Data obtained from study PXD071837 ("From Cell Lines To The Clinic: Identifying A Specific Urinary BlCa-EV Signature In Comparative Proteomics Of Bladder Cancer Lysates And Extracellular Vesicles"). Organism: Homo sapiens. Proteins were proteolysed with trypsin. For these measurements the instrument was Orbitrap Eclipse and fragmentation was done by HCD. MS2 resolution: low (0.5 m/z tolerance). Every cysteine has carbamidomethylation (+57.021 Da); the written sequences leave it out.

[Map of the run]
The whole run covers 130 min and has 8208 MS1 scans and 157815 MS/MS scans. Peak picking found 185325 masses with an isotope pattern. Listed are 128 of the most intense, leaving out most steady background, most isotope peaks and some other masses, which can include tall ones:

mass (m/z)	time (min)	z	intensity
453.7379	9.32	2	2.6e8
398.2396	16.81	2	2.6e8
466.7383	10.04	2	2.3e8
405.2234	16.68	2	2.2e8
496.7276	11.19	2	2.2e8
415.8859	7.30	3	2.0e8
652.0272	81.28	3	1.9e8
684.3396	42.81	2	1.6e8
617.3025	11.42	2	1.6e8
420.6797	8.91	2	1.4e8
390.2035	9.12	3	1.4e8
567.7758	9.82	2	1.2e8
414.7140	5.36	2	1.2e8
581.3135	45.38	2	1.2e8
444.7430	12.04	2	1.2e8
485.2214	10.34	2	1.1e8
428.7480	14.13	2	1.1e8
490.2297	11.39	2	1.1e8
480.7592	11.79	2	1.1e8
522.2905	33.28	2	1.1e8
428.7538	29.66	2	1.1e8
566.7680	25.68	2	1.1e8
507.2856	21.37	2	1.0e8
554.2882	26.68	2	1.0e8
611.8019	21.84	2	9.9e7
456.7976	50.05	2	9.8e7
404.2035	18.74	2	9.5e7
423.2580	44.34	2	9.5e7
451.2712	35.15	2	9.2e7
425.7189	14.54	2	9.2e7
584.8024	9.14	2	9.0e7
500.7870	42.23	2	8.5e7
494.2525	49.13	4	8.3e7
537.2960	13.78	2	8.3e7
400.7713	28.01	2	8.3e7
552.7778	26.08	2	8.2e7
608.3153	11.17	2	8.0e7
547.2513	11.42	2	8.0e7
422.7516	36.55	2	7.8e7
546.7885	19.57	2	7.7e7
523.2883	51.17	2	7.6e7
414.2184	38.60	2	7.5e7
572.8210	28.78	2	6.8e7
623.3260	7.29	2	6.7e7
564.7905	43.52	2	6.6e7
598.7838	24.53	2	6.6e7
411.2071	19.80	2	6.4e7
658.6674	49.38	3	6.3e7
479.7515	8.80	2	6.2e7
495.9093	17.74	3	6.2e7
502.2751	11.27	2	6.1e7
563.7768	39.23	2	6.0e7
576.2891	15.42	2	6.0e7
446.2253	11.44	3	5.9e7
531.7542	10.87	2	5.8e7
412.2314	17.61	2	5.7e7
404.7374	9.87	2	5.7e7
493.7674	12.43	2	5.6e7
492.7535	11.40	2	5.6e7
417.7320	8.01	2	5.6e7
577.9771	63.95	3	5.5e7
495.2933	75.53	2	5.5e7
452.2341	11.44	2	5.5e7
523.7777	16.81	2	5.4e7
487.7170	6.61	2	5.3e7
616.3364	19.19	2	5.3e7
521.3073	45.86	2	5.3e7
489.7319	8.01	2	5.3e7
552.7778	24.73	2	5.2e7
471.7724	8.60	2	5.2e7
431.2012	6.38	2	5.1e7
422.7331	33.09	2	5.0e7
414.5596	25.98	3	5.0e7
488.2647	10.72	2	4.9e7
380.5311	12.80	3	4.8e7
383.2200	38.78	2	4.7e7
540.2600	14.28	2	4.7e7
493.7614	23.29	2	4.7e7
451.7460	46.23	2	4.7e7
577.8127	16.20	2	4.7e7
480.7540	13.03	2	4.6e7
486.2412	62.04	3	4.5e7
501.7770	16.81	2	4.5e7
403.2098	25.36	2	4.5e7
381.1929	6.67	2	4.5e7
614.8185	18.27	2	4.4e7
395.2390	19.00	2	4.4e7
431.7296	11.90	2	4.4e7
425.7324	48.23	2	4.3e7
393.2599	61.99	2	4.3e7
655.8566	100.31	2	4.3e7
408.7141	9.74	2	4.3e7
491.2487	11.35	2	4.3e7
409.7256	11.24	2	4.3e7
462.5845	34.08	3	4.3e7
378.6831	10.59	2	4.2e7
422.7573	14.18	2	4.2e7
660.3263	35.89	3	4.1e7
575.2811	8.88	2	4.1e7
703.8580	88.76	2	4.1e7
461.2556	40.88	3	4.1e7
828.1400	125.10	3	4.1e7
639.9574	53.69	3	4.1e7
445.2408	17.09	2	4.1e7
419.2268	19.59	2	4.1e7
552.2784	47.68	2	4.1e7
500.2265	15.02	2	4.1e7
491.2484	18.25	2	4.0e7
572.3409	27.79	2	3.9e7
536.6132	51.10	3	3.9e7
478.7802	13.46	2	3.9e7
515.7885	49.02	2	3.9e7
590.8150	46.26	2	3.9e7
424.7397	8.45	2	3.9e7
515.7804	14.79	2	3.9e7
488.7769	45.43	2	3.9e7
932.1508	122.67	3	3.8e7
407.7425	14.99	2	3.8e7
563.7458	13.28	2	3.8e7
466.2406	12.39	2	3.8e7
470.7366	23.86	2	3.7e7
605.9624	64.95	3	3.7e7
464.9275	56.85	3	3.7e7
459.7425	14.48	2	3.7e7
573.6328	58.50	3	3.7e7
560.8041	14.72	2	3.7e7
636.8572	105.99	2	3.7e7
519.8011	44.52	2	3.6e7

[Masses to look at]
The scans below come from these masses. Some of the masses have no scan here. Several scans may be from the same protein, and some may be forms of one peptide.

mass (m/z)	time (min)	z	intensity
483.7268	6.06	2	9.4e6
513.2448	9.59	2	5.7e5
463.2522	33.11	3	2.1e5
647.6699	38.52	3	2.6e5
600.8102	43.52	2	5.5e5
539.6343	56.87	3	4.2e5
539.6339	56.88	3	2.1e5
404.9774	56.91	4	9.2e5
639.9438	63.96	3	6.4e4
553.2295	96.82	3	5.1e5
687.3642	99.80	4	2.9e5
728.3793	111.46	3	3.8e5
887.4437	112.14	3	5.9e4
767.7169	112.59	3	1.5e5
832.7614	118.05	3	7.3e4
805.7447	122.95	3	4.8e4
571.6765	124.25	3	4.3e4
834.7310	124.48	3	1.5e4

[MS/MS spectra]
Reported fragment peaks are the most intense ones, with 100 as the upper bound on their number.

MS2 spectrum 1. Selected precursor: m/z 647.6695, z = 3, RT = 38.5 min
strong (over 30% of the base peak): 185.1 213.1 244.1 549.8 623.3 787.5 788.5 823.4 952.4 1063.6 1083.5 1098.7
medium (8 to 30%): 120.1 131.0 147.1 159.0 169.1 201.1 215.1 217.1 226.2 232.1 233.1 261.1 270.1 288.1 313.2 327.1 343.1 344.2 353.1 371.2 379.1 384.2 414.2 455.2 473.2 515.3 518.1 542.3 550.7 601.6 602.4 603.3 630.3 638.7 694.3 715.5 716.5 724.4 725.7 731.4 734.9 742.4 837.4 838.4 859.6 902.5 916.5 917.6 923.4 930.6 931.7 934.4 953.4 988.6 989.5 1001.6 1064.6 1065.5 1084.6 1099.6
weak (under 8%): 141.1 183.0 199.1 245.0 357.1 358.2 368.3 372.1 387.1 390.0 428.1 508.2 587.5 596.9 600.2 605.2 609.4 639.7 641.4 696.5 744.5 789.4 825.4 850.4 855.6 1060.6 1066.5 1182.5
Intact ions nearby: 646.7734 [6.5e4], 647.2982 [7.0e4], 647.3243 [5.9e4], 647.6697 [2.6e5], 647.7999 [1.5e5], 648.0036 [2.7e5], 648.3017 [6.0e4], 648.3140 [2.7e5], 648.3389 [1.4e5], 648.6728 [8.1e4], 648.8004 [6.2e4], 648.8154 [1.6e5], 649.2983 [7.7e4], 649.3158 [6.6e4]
Interpreted peaks: 147.1 y1 +K, 244.1 y2 +P, 357.1 y3 +I, 515.3 y5 +GT, 602.4 y6 +S, 731.4 y7 +E, 859.6 y8 +Q, 930.6 y9 +A, 1001.6 y10 +A, 1098.7 y11 +P, 549.8 y11++, 600.2 y12++ +T, 734.9 y15++ +PTA, 159.0 b2 +SA, 473.2 b6, 226.2 y2-H2O, 141.1 b2-H2O, 313.2 b4-H2O, 384.2 b5-H2O, 455.2 b6-H2O, 724.4 b9-H2O, 825.4 b10-H2O, 596.9 b14-H2O++, 131.0 a2, 742.4 b9 or b17++, 1099.6 y11 M+1
First choice: SAATAAPTATPAAQESGTIPK
Estimated confidence: 0.99

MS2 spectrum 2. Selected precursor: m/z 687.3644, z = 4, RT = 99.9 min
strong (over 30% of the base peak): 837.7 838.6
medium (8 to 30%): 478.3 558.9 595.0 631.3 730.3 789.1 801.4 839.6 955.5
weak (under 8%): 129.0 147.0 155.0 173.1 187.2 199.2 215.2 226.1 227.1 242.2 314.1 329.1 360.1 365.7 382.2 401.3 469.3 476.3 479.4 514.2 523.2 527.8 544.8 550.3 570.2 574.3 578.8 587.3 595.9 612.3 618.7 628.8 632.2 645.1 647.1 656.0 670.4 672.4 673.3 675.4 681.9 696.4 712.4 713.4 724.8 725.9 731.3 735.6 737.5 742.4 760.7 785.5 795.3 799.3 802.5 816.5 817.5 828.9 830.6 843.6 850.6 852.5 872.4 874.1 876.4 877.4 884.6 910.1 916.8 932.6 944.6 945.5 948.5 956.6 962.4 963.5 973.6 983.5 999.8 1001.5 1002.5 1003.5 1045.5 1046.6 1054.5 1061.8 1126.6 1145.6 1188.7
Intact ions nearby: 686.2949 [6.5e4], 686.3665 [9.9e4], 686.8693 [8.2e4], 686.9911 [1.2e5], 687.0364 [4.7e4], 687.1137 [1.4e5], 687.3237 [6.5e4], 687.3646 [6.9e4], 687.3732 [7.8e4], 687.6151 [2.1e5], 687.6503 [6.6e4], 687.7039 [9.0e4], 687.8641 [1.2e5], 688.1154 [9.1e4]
Interpreted peaks: 852.5 y7, 789.1 y16++, 837.7 y17++ +P, 558.9 y17+++, 360.1 b3 +CAQ, 631.3 b6 +AAE, 730.3 b7 +V, 801.4 b8 +A, 872.4 b9 +A, 955.5 b10-H2O, 478.3 y14-NH3+++ or b10-H2O++, 632.2 b6 M+1, 731.3 b7 M+1, 802.5 b8 M+1, 956.6 b10-H2O M+1
First choice: CAQAAEVAATVPGAGVGNVGLRPPMVPR selected as M+1
Estimated confidence: 0.99

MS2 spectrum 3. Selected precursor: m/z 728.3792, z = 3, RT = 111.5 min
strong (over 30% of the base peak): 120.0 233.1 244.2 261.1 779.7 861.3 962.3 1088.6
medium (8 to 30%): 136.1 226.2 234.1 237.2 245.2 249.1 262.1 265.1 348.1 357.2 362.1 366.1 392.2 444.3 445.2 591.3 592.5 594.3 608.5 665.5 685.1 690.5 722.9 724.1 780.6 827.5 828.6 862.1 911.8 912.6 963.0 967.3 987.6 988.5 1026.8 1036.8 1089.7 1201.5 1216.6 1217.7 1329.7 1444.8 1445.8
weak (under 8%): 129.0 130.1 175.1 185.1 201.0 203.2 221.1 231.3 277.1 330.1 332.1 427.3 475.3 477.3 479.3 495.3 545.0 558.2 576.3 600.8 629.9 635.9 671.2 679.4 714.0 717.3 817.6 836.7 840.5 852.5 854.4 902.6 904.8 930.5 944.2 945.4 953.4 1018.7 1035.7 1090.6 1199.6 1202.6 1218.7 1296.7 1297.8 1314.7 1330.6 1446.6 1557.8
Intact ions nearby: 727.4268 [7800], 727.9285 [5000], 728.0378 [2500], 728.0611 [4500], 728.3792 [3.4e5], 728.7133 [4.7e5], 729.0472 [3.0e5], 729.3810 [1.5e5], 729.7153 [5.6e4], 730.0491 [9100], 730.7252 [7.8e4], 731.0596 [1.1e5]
Interpreted peaks: 244.2 y2 +PK, 357.2 y3 +L, 444.3 y4 +S, 591.3 y5 +F, 690.5 y6 +V, 827.5 y7 +H, 987.6 y8 +C, 1088.6 y9 +T, 545.0 y9++, 1216.6 y10 +Q, 1329.7 y11 +L, 665.5 y11++, 1444.8 y12 +D, 722.9 y12++, 1557.8 y13 +L, 779.7 y13++, 861.3 y14++ +Y, 911.8 y15++ +T, 962.3 y16++ +T, 1035.7 y17++ +F, 261.1 b2 +IF, 854.4 b7, 226.2 y2-H2O, 427.3 y4-NH3, 1199.6 y10-NH3, 714.0 y12-H2O++, 1026.8 y17-H2O++, 233.1 a2, 120.0 imm. F, 136.1 imm. Y, 592.5 y5 M+1, 988.5 y8 M+1, 1089.7 y9 M+1, 1217.7 y10 M+1, 1330.6 y11 M+1, 1445.8 y12 M+1
First choice: IFTTYLDLQTCHVFSLPK
Estimated confidence: 0.99

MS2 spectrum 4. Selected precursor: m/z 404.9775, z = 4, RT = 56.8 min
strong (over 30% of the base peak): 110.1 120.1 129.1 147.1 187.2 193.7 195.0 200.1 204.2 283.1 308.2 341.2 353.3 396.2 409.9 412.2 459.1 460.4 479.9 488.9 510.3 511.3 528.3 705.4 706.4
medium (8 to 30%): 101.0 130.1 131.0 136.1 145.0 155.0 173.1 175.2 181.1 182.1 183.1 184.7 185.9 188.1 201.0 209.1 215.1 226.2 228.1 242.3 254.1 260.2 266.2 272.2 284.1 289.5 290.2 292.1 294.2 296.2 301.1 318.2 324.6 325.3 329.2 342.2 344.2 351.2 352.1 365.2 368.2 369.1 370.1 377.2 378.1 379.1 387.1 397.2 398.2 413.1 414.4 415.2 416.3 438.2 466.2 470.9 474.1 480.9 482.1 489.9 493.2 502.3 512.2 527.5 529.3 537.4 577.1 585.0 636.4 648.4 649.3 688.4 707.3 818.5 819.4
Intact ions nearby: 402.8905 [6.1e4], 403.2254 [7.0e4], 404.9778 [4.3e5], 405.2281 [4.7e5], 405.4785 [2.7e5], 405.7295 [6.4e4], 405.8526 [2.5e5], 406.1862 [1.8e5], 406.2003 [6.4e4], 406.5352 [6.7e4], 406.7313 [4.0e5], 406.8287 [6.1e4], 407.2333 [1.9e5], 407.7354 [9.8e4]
Interpreted peaks: 147.1 y1 +K, 204.2 y2 +G, 341.2 y3 +H, 412.2 y4 +A, 511.3 y5 +V, 648.4 y6 +H, 705.4 y7 +G, 353.3 y7++, 818.5 y8 +I, 409.9 y8++, 460.4 y9++ +T, 488.9 y10++ +G, 200.1 b2 +QA, 301.1 b3 +T, 528.3 b5 +IN, 129.1 y1-H2O, 688.4 y7-NH3, 183.1 b2-NH3, 283.1 b3-H2O, 510.3 b5-H2O, 110.1 imm. H, 512.2 y5 M+1, 529.3 b5 M+1, 706.4 y7 M+1
First choice: QATINIGTIGHVAHGK
Estimated confidence: 0.99

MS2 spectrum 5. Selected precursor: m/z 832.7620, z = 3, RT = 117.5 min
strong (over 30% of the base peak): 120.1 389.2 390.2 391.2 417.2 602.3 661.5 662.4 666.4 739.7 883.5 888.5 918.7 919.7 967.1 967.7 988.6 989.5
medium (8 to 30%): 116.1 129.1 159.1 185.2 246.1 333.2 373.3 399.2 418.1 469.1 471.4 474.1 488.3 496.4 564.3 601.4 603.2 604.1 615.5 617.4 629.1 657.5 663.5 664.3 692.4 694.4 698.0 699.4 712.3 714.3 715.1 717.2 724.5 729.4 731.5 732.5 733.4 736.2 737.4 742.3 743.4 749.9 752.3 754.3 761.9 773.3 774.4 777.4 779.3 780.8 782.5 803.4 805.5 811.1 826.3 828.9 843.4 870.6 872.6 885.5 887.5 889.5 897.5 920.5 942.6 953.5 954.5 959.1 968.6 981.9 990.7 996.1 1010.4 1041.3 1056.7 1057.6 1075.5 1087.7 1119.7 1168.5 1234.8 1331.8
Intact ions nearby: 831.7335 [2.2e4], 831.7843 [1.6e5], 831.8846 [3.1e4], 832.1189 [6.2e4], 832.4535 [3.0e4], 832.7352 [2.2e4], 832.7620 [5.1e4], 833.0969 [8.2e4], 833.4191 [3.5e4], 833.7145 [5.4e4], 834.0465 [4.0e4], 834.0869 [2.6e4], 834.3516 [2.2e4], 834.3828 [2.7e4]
Interpreted peaks: 246.1 y2 +AR, 333.2 y3 +S, 988.6 y9, 1087.7 y10 +V, 1234.8 y11 +F, 1331.8 y12 +P, 666.4 y12++, 918.7 y17++, 967.1 y18++ +P, 417.2 b4, 564.3 b5 +F, 661.5 b6 +P, 954.5 b9 +PPV, 843.4 y8-NH3, 399.2 b4-H2O, 120.1 imm. F, 418.1 b4 M+1
First choice: (pyro)-QASFFPPPVPNPFVQQTQIGSAR
Estimated confidence: 0.99

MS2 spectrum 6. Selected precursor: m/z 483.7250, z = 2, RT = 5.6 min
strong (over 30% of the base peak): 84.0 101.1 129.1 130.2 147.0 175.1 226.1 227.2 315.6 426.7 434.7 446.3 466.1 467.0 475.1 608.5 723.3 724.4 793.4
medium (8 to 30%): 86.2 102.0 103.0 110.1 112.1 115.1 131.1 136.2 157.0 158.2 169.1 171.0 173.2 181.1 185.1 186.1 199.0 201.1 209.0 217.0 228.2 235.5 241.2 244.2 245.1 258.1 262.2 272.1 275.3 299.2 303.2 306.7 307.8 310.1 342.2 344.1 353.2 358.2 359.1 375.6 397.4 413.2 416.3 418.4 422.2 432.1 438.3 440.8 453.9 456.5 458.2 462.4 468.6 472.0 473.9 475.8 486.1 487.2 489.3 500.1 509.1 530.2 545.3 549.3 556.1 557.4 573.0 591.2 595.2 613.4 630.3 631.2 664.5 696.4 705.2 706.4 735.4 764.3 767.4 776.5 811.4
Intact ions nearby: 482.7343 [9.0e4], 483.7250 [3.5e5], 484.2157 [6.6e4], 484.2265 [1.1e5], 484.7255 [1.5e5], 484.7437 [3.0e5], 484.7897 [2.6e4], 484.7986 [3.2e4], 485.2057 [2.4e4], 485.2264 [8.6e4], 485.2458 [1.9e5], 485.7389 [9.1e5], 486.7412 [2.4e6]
Interpreted peaks: 175.1 y1 +R, 262.2 y2 +S, 422.2 y3 +C, 608.5 y5 +VS, 723.3 y6 +D, 244.2 b2 +SR, 359.1 b3 +D, 458.2 b4 +V, 545.3 b5 +S, 226.1 b2-H2O, 227.2 b2-NH3, 342.2 b3-NH3, 475.1 precursor-H2O++, 724.4 y6 M+1
First choice: SRDVSCSR
Estimated confidence: 0.99

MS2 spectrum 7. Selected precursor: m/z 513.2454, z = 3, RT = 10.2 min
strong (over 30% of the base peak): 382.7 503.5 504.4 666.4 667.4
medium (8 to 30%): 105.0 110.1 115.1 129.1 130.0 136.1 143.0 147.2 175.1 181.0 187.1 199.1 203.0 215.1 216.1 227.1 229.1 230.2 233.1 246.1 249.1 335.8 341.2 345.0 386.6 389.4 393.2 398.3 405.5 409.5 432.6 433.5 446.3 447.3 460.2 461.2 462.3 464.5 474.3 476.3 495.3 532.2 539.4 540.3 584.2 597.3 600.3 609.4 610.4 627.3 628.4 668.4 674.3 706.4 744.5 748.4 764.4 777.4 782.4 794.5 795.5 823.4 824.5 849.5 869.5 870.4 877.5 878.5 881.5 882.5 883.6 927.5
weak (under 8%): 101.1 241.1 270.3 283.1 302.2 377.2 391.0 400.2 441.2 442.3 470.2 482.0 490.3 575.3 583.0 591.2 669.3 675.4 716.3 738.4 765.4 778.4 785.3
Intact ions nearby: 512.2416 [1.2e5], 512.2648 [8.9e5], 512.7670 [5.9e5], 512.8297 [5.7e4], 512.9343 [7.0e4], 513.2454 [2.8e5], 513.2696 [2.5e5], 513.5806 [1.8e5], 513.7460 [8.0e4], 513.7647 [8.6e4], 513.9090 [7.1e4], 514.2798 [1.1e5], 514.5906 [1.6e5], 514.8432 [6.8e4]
Interpreted peaks: 147.2 y1 +K, 504.4 y6, 115.1 b2 +GG, 764.4 b9, 382.7 b9++, 136.1 imm. Y, 765.4 b9 M+1
First choice: GGSGGMGYPRLGGEGGK selected as M+1
Estimated confidence: 0.95

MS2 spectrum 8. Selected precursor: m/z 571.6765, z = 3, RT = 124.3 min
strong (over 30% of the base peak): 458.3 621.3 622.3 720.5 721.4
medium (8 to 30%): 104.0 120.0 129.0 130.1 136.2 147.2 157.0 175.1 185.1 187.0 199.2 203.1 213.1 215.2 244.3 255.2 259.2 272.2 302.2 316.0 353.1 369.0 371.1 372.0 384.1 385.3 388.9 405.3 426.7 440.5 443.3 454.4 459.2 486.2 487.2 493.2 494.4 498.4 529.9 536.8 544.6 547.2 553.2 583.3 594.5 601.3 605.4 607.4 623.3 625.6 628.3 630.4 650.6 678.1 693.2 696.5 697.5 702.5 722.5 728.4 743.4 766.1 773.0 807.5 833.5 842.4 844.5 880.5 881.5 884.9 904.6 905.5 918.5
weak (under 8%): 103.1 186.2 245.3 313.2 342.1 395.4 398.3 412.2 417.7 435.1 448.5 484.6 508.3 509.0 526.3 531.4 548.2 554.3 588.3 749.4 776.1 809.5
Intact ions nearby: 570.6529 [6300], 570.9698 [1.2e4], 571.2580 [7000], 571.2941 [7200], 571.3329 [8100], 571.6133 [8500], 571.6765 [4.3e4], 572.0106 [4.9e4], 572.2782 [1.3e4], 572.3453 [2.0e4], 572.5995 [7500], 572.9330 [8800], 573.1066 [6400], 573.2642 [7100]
Interpreted peaks: 175.1 y1 +R, 272.2 y2 +P, 371.1 y3 +V, 458.3 y4 +S, 621.3 y5 +Y, 720.5 y6 +V, 833.5 y7 +L, 904.6 y8 +A, 203.1 b2 +MA, 302.2 b3 +V, 486.2 b5 +LA, 583.3 b6 +P, 809.5 b8 +LI, 405.3 b8++, 880.5 b9 +A, 628.3 b12++ +LVY, 721.4 b14++ +SV, 255.2 y2-NH3, 185.1 b2-H2O, 104.0 imm. M, 136.2 imm. Y, 487.2 b5 M+1, 622.3 y5 M+1, 881.5 b9 M+1, 905.5 y8 M+1
First choice: MAVLAPLIALVYSVPR
Estimated confidence: 0.99

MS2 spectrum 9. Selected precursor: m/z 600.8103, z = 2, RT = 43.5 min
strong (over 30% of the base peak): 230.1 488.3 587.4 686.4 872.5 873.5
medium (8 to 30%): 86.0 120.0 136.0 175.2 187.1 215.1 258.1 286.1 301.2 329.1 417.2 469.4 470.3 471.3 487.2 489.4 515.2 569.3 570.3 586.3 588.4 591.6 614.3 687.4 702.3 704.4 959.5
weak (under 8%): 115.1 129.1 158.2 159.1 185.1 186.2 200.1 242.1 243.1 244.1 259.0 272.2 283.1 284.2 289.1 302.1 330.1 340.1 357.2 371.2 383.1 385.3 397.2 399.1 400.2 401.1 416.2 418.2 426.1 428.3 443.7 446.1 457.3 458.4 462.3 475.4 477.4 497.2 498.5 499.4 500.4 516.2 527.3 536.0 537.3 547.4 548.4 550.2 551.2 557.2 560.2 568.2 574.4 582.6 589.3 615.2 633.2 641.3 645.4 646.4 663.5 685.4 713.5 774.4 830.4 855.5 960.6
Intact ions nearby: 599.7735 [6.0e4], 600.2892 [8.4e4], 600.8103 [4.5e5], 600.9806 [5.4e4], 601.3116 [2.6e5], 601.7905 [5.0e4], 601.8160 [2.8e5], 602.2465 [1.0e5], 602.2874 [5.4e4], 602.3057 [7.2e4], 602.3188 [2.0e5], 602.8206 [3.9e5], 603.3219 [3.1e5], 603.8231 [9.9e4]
Interpreted peaks: 175.2 y1 +R, 289.1 y2 +N, 417.2 y3 +Q, 488.3 y4 +A, 587.4 y5 +V, 686.4 y6 +V, 872.5 y7 +W, 115.1 b2 +GG, 230.1 b3 +D, 329.1 b4 +V, 515.2 b5 +W, 614.3 b6 +V, 713.5 b7 +V, 158.2 y1-NH3, 272.2 y2-NH3, 400.2 y3-NH3, 470.3 y4-H2O, 569.3 y5-H2O, 570.3 y5-NH3, 855.5 y7-NH3, 497.2 b5-H2O, 301.2 a4, 487.2 a5, 586.3 a6, 159.1 imm. W, 418.2 y3 M+1, 489.4 y4 M+1, 516.2 b5 M+1, 588.4 y5 M+1, 615.2 b6 M+1, 687.4 y6 M+1, 873.5 y7 M+1
First choice: GGDVWVVAQNR
Estimated confidence: 0.99

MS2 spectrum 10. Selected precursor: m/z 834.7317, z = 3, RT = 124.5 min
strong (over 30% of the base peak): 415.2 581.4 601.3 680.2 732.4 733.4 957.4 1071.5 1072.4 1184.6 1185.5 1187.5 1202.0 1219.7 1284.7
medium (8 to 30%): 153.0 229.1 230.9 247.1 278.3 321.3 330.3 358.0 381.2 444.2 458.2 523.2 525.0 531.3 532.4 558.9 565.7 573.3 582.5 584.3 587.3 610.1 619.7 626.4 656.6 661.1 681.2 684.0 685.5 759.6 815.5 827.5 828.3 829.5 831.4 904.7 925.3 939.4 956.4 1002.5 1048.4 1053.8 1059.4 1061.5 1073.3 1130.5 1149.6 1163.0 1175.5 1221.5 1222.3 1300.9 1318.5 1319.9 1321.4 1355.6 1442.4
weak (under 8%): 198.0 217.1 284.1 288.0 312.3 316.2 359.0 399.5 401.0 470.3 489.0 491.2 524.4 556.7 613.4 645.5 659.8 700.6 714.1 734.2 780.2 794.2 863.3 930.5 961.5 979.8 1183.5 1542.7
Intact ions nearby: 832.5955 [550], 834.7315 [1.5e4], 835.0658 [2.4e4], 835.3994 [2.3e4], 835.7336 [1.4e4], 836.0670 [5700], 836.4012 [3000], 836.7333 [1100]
Interpreted peaks: 278.3 y2 +MK, 581.4 y5 +GDM, 680.2 y6 +V, 827.5 y7 +F, 956.4 y8 +E, 1071.5 y9 +D, 1184.6 y10 +I, 1542.7 y14, 229.1 b2 +MP, 316.2 b3 +S, 415.2 b4 +V, 732.4 b7 +GFI, 829.5 b8 +P, 1061.5 b10 +MT, 1219.7 b12 +SA, 1318.5 b13 +V, 659.8 b13++, 961.5 b18++, 939.4 y8-NH3, 444.2 a5, 601.3 b12-H2O++ or b6-H2O, 681.2 y6 M+1
First choice: MPSVGFIPMTSAVIDEFVGDMMK
Estimated confidence: 0.99

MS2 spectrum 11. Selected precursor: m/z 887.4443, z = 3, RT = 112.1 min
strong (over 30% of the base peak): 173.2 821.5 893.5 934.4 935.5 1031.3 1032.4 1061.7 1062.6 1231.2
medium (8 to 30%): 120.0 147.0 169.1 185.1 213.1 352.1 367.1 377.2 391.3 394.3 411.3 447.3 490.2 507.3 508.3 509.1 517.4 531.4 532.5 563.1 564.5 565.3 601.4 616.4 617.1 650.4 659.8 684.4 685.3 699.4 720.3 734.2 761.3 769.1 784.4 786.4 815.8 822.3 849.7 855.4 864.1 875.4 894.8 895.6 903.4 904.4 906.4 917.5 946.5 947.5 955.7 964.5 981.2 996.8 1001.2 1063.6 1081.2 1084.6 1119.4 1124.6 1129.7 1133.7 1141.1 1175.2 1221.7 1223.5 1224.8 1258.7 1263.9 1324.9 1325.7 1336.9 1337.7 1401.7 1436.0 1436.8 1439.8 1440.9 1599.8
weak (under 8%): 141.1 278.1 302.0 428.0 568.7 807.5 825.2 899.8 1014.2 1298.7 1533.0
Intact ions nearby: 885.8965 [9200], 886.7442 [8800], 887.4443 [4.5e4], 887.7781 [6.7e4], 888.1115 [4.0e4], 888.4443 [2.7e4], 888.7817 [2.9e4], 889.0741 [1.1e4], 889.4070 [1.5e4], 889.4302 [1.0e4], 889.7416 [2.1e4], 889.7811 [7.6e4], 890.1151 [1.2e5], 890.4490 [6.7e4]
Interpreted peaks: 147.0 y1 +K, 278.1 y2 +M, 391.3 y3 +L, 893.5 y7, 447.3 y7++, 964.5 y8 +A, 1061.7 y9 +P, 531.4 y9++, 1221.7 y10 +C, 1336.9 y11 +D, 1533.0 y13 +PV, 815.8 y14++ +P, 864.1 y15++ +P, 821.5 b7, 411.3 b7++, 934.4 b8 +L, 1031.3 b9 +P, 1324.9 b12 +PPV, 1439.8 b13 +D, 1599.8 b14 +C, 946.5 y8-H2O, 917.5 b8-NH3, 173.2 a2, 947.5 y8-H2O M+1, 1032.4 b9 M+1, 1062.6 y9 M+1, 1325.7 b12 M+1, 1440.9 b13 M+1
First choice: SIEDGYRLPPPVDCPAPLYELMK
Estimated confidence: 0.99

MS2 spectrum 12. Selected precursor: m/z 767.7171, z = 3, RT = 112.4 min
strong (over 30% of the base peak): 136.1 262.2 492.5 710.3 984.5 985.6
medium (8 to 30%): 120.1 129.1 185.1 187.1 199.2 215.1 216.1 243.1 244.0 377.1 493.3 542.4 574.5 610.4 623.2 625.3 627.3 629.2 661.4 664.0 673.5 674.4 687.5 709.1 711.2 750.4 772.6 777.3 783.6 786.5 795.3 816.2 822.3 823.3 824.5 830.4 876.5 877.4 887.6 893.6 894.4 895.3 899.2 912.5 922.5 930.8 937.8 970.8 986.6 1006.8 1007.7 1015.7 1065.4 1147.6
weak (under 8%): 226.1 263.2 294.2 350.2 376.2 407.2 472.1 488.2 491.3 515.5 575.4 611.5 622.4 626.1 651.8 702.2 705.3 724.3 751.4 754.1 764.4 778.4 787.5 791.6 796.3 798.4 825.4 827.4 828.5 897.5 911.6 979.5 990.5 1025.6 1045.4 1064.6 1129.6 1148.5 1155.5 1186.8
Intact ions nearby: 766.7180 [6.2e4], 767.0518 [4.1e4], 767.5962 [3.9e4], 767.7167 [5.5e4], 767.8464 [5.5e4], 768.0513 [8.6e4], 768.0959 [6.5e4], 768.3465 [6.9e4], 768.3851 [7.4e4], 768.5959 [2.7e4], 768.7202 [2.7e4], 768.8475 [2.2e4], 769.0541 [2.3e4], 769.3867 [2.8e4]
Interpreted peaks: 262.2 y2 +DK, 488.2 y4 +LI, 673.5 y6 +GQ, 786.5 y7 +I, 887.6 y8 +T, 984.5 y9 +P, 1147.6 y10 +Y, 574.5 y10++, 244.0 b2 +NE, 407.2 b3 +Y, 625.3 b5 +SM, 912.5 b8 +STV, 1025.6 b9 +L, 226.1 b2-H2O, 894.4 b8-H2O, 216.1 a2, 795.3 b7-H2O or y14++, 136.1 imm. Y, 674.4 y6 M+1, 787.5 y7 M+1, 895.3 b8-H2O M+1, 985.6 y9 M+1, 1148.5 y10 M+1
First choice: NEYSMSTVLEYPTIGQLIDK
Estimated confidence: 0.99

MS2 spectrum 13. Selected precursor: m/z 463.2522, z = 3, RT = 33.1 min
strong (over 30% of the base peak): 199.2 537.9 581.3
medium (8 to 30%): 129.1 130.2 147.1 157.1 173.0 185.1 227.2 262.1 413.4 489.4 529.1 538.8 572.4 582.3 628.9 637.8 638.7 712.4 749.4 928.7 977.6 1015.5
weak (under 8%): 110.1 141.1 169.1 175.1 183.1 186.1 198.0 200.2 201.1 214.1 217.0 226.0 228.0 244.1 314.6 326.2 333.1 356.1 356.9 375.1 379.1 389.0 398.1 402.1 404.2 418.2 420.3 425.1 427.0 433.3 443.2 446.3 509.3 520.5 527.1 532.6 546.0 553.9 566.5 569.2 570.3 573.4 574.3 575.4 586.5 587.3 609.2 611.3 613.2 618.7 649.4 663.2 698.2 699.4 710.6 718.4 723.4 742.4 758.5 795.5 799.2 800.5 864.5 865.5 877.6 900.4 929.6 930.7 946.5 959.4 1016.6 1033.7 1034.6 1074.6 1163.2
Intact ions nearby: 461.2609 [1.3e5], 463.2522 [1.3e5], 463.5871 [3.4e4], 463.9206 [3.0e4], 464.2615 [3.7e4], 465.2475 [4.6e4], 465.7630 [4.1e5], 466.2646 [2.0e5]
Interpreted peaks: 147.1 y1 +K, 262.1 y2 +D, 749.4 y6, 977.6 y8 +LD, 489.4 y8++, 1074.6 y9 +P, 537.9 y9++, 581.3 y10++ +S, 637.8 y11++ +L, 227.2 b2 +IL, 795.5 b7, 129.1 y1-H2O, 244.1 y2-H2O, 572.4 y10-H2O++, 628.9 y11-H2O++, 199.2 a2
First choice: ILSPLDRETTDK
Estimated confidence: 0.99

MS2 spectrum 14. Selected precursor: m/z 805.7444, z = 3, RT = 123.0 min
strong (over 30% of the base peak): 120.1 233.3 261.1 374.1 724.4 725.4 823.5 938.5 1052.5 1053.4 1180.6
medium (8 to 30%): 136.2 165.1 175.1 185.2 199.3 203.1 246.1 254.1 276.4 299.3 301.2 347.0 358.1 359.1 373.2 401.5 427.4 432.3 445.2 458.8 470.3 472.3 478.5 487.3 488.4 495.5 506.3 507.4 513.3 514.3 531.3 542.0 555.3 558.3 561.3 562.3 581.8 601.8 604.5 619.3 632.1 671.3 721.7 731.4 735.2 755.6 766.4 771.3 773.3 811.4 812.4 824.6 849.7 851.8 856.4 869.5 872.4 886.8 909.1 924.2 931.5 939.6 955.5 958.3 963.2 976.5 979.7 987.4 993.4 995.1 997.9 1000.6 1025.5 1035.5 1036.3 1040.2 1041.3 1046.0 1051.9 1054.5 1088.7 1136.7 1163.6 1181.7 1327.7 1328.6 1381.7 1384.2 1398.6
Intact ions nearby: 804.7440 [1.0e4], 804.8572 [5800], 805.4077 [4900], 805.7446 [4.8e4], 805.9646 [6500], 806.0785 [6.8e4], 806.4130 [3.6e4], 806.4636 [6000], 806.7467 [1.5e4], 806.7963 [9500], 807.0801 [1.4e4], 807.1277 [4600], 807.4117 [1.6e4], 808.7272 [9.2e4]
Interpreted peaks: 175.1 y1 +R, 246.1 y2 +A, 432.3 y3 +W, 561.3 y4 +E, 724.4 y5 +Y, 823.5 y6 +V, 938.5 y7 +D, 1052.5 y8 +N, 1180.6 y9 +Q, 1327.7 y10 +F, 1398.6 y11 +A, 261.1 b2 +LF, 374.1 b3 +L, 487.3 b4 +I, 671.3 b6 +IA, 886.8 b8 +NT, 1088.7 b10 +MA, 1035.5 y8-NH3, 1163.6 y9-NH3, 1000.6 b9-NH3, 233.3 a2, 120.1 imm. F, 136.2 imm. Y, 725.4 y5 M+1, 824.6 y6 M+1, 1053.4 y8 M+1, 1181.7 y9 M+1, 1328.6 y10 M+1
First choice: LFLIIANTMAFQNDVYEWAR
Estimated confidence: 0.99

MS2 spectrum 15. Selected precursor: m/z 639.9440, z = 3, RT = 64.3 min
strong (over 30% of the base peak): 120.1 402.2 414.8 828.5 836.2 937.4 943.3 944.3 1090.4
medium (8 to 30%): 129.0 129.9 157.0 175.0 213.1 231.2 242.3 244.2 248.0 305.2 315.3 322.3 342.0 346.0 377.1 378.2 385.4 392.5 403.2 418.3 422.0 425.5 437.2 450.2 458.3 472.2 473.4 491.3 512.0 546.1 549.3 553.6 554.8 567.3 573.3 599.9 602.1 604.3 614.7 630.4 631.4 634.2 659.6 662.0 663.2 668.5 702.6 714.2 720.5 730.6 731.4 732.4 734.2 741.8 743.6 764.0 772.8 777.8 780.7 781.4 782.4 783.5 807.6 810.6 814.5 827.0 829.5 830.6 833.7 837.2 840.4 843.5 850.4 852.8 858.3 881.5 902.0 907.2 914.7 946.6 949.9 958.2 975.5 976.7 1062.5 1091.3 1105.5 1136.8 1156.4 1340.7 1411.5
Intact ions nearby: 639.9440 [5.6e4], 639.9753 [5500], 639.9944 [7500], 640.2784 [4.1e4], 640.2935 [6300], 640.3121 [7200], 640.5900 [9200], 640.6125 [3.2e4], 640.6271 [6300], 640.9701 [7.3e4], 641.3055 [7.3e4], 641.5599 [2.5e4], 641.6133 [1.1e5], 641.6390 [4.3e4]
Interpreted peaks: 402.2 y4, 630.4 y6 +DI, 731.4 y7 +T, 828.5 y8 +P, 414.8 y8++, 975.5 y9 +F, 720.5 y13++, 764.0 y14++ +S, 814.5 b8, 943.3 b9 +E, 472.2 b9++, 1090.4 b10 +F, 702.6 b13++ +PTD, 248.0 b2 or y2, 305.2 y3 or b3, 807.6 y15++ or b15++, 827.0 b16-H2O++ or y16-H2O++, 836.2 y16++ or b16++, 634.2 precursor-H2O+++, 120.1 imm. F, 403.2 y4 M+1, 732.4 y7 M+1, 829.5 y8 M+1, 944.3 b9 M+1, 976.7 y9 M+1, 1091.3 b10 M+1
First choice: SCGSSTPDEFPTDIPGTK plus a sodium ion in place of a proton (+21.982 Da), site not determined
Estimated confidence: 0.90

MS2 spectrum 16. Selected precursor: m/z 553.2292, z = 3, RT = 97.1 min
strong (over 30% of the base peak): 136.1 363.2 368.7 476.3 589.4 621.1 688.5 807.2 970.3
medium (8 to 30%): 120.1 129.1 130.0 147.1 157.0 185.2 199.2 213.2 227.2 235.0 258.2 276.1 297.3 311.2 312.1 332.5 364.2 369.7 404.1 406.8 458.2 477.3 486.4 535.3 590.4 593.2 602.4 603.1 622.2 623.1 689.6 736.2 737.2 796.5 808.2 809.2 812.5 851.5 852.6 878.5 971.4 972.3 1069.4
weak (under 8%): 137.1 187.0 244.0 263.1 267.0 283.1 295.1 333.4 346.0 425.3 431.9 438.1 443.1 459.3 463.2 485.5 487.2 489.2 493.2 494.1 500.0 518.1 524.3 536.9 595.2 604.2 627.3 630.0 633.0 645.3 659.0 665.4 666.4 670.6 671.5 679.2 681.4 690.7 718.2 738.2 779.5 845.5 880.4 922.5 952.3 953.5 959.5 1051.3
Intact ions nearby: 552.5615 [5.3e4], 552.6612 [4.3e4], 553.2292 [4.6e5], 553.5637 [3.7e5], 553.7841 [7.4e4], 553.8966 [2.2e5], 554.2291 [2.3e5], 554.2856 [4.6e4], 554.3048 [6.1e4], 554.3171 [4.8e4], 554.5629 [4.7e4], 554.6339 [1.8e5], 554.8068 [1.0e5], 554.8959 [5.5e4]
Interpreted peaks: 147.1 y1 +K, 476.3 y4 +EEA, 589.4 y5 +I, 368.7 y6++ +F, 851.5 y7 +D, 187.0 b2 +EG, 258.2 b3 +A, 807.2 b7, 404.1 b7++, 922.5 b8 +D, 1069.4 b9 +F, 535.3 b9++, 129.1 y1-H2O, 458.2 y4-H2O, 120.1 imm. F, 477.3 y4 M+1, 590.4 y5 M+1, 808.2 b7 M+1, 852.6 y7 M+1
First choice: EGAMCEEDFIEEAK
Estimated confidence: 0.98

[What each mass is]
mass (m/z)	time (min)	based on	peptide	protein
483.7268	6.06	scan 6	SRDVSCSR	MYADM
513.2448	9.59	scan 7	GGSGGMGYPRLGGEGGK selected as M+1	GTPBP10
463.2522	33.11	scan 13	ILSPLDRETTDK	FAT1
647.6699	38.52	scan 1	SAATAAPTATPAAQESGTIPK	AGPS
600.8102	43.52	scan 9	GGDVWVVAQNR	GTPBP10
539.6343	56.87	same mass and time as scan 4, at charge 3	QATINIGTIGHVAHGK	EIF2S3 (or a close relative)
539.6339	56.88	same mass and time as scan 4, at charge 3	QATINIGTIGHVAHGK	EIF2S3 (or a close relative)
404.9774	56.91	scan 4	QATINIGTIGHVAHGK	EIF2S3 (or a close relative)
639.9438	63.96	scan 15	SCGSSTPDEFPTDIPGTK plus a sodium ion in place of a proton (+21.982 Da), site not determined	EIF2S3
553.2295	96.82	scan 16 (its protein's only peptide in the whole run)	EGAMCEEDFIEEAK	TEC (rests on one peptide)
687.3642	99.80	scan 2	CAQAAEVAATVPGAGVGNVGLRPPMVPR selected as M+1	LPCAT2
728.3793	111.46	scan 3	IFTTYLDLQTCHVFSLPK	LPCAT2
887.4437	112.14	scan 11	SIEDGYRLPPPVDCPAPLYELMK	EPHA1
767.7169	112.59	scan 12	NEYSMSTVLEYPTIGQLIDK	ITGB6
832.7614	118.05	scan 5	(pyro)-QASFFPPPVPNPFVQQTQIGSAR	LPCAT2
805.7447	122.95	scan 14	LFLIIANTMAFQNDVYEWAR	SCD
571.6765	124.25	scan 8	MAVLAPLIALVYSVPR	TMX2
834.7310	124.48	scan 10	MPSVGFIPMTSAVIDEFVGDMMK	DDX60L

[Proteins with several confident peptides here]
- Scans 2, 3 and 5: 3 peptides of Lysophosphatidylcholine acyltransferase 2 (LPCAT2, Q7L5N7). These scans cover residues 4-54 and 499-516 of its 544 residues.
- Scans 4 and 15: 2 peptides of Eukaryotic translation initiation factor 2 subunit 3 (EIF2S3, P41091). These scans cover residues 39-54 and 104-121 of its 472 residues. 1 of the peptides could also come from a close relative.
- Scans 7 and 9: 2 peptides of GTP-binding protein 10 (GTPBP10, A4D1E9). These scans cover residues 25-52 of its 387 residues.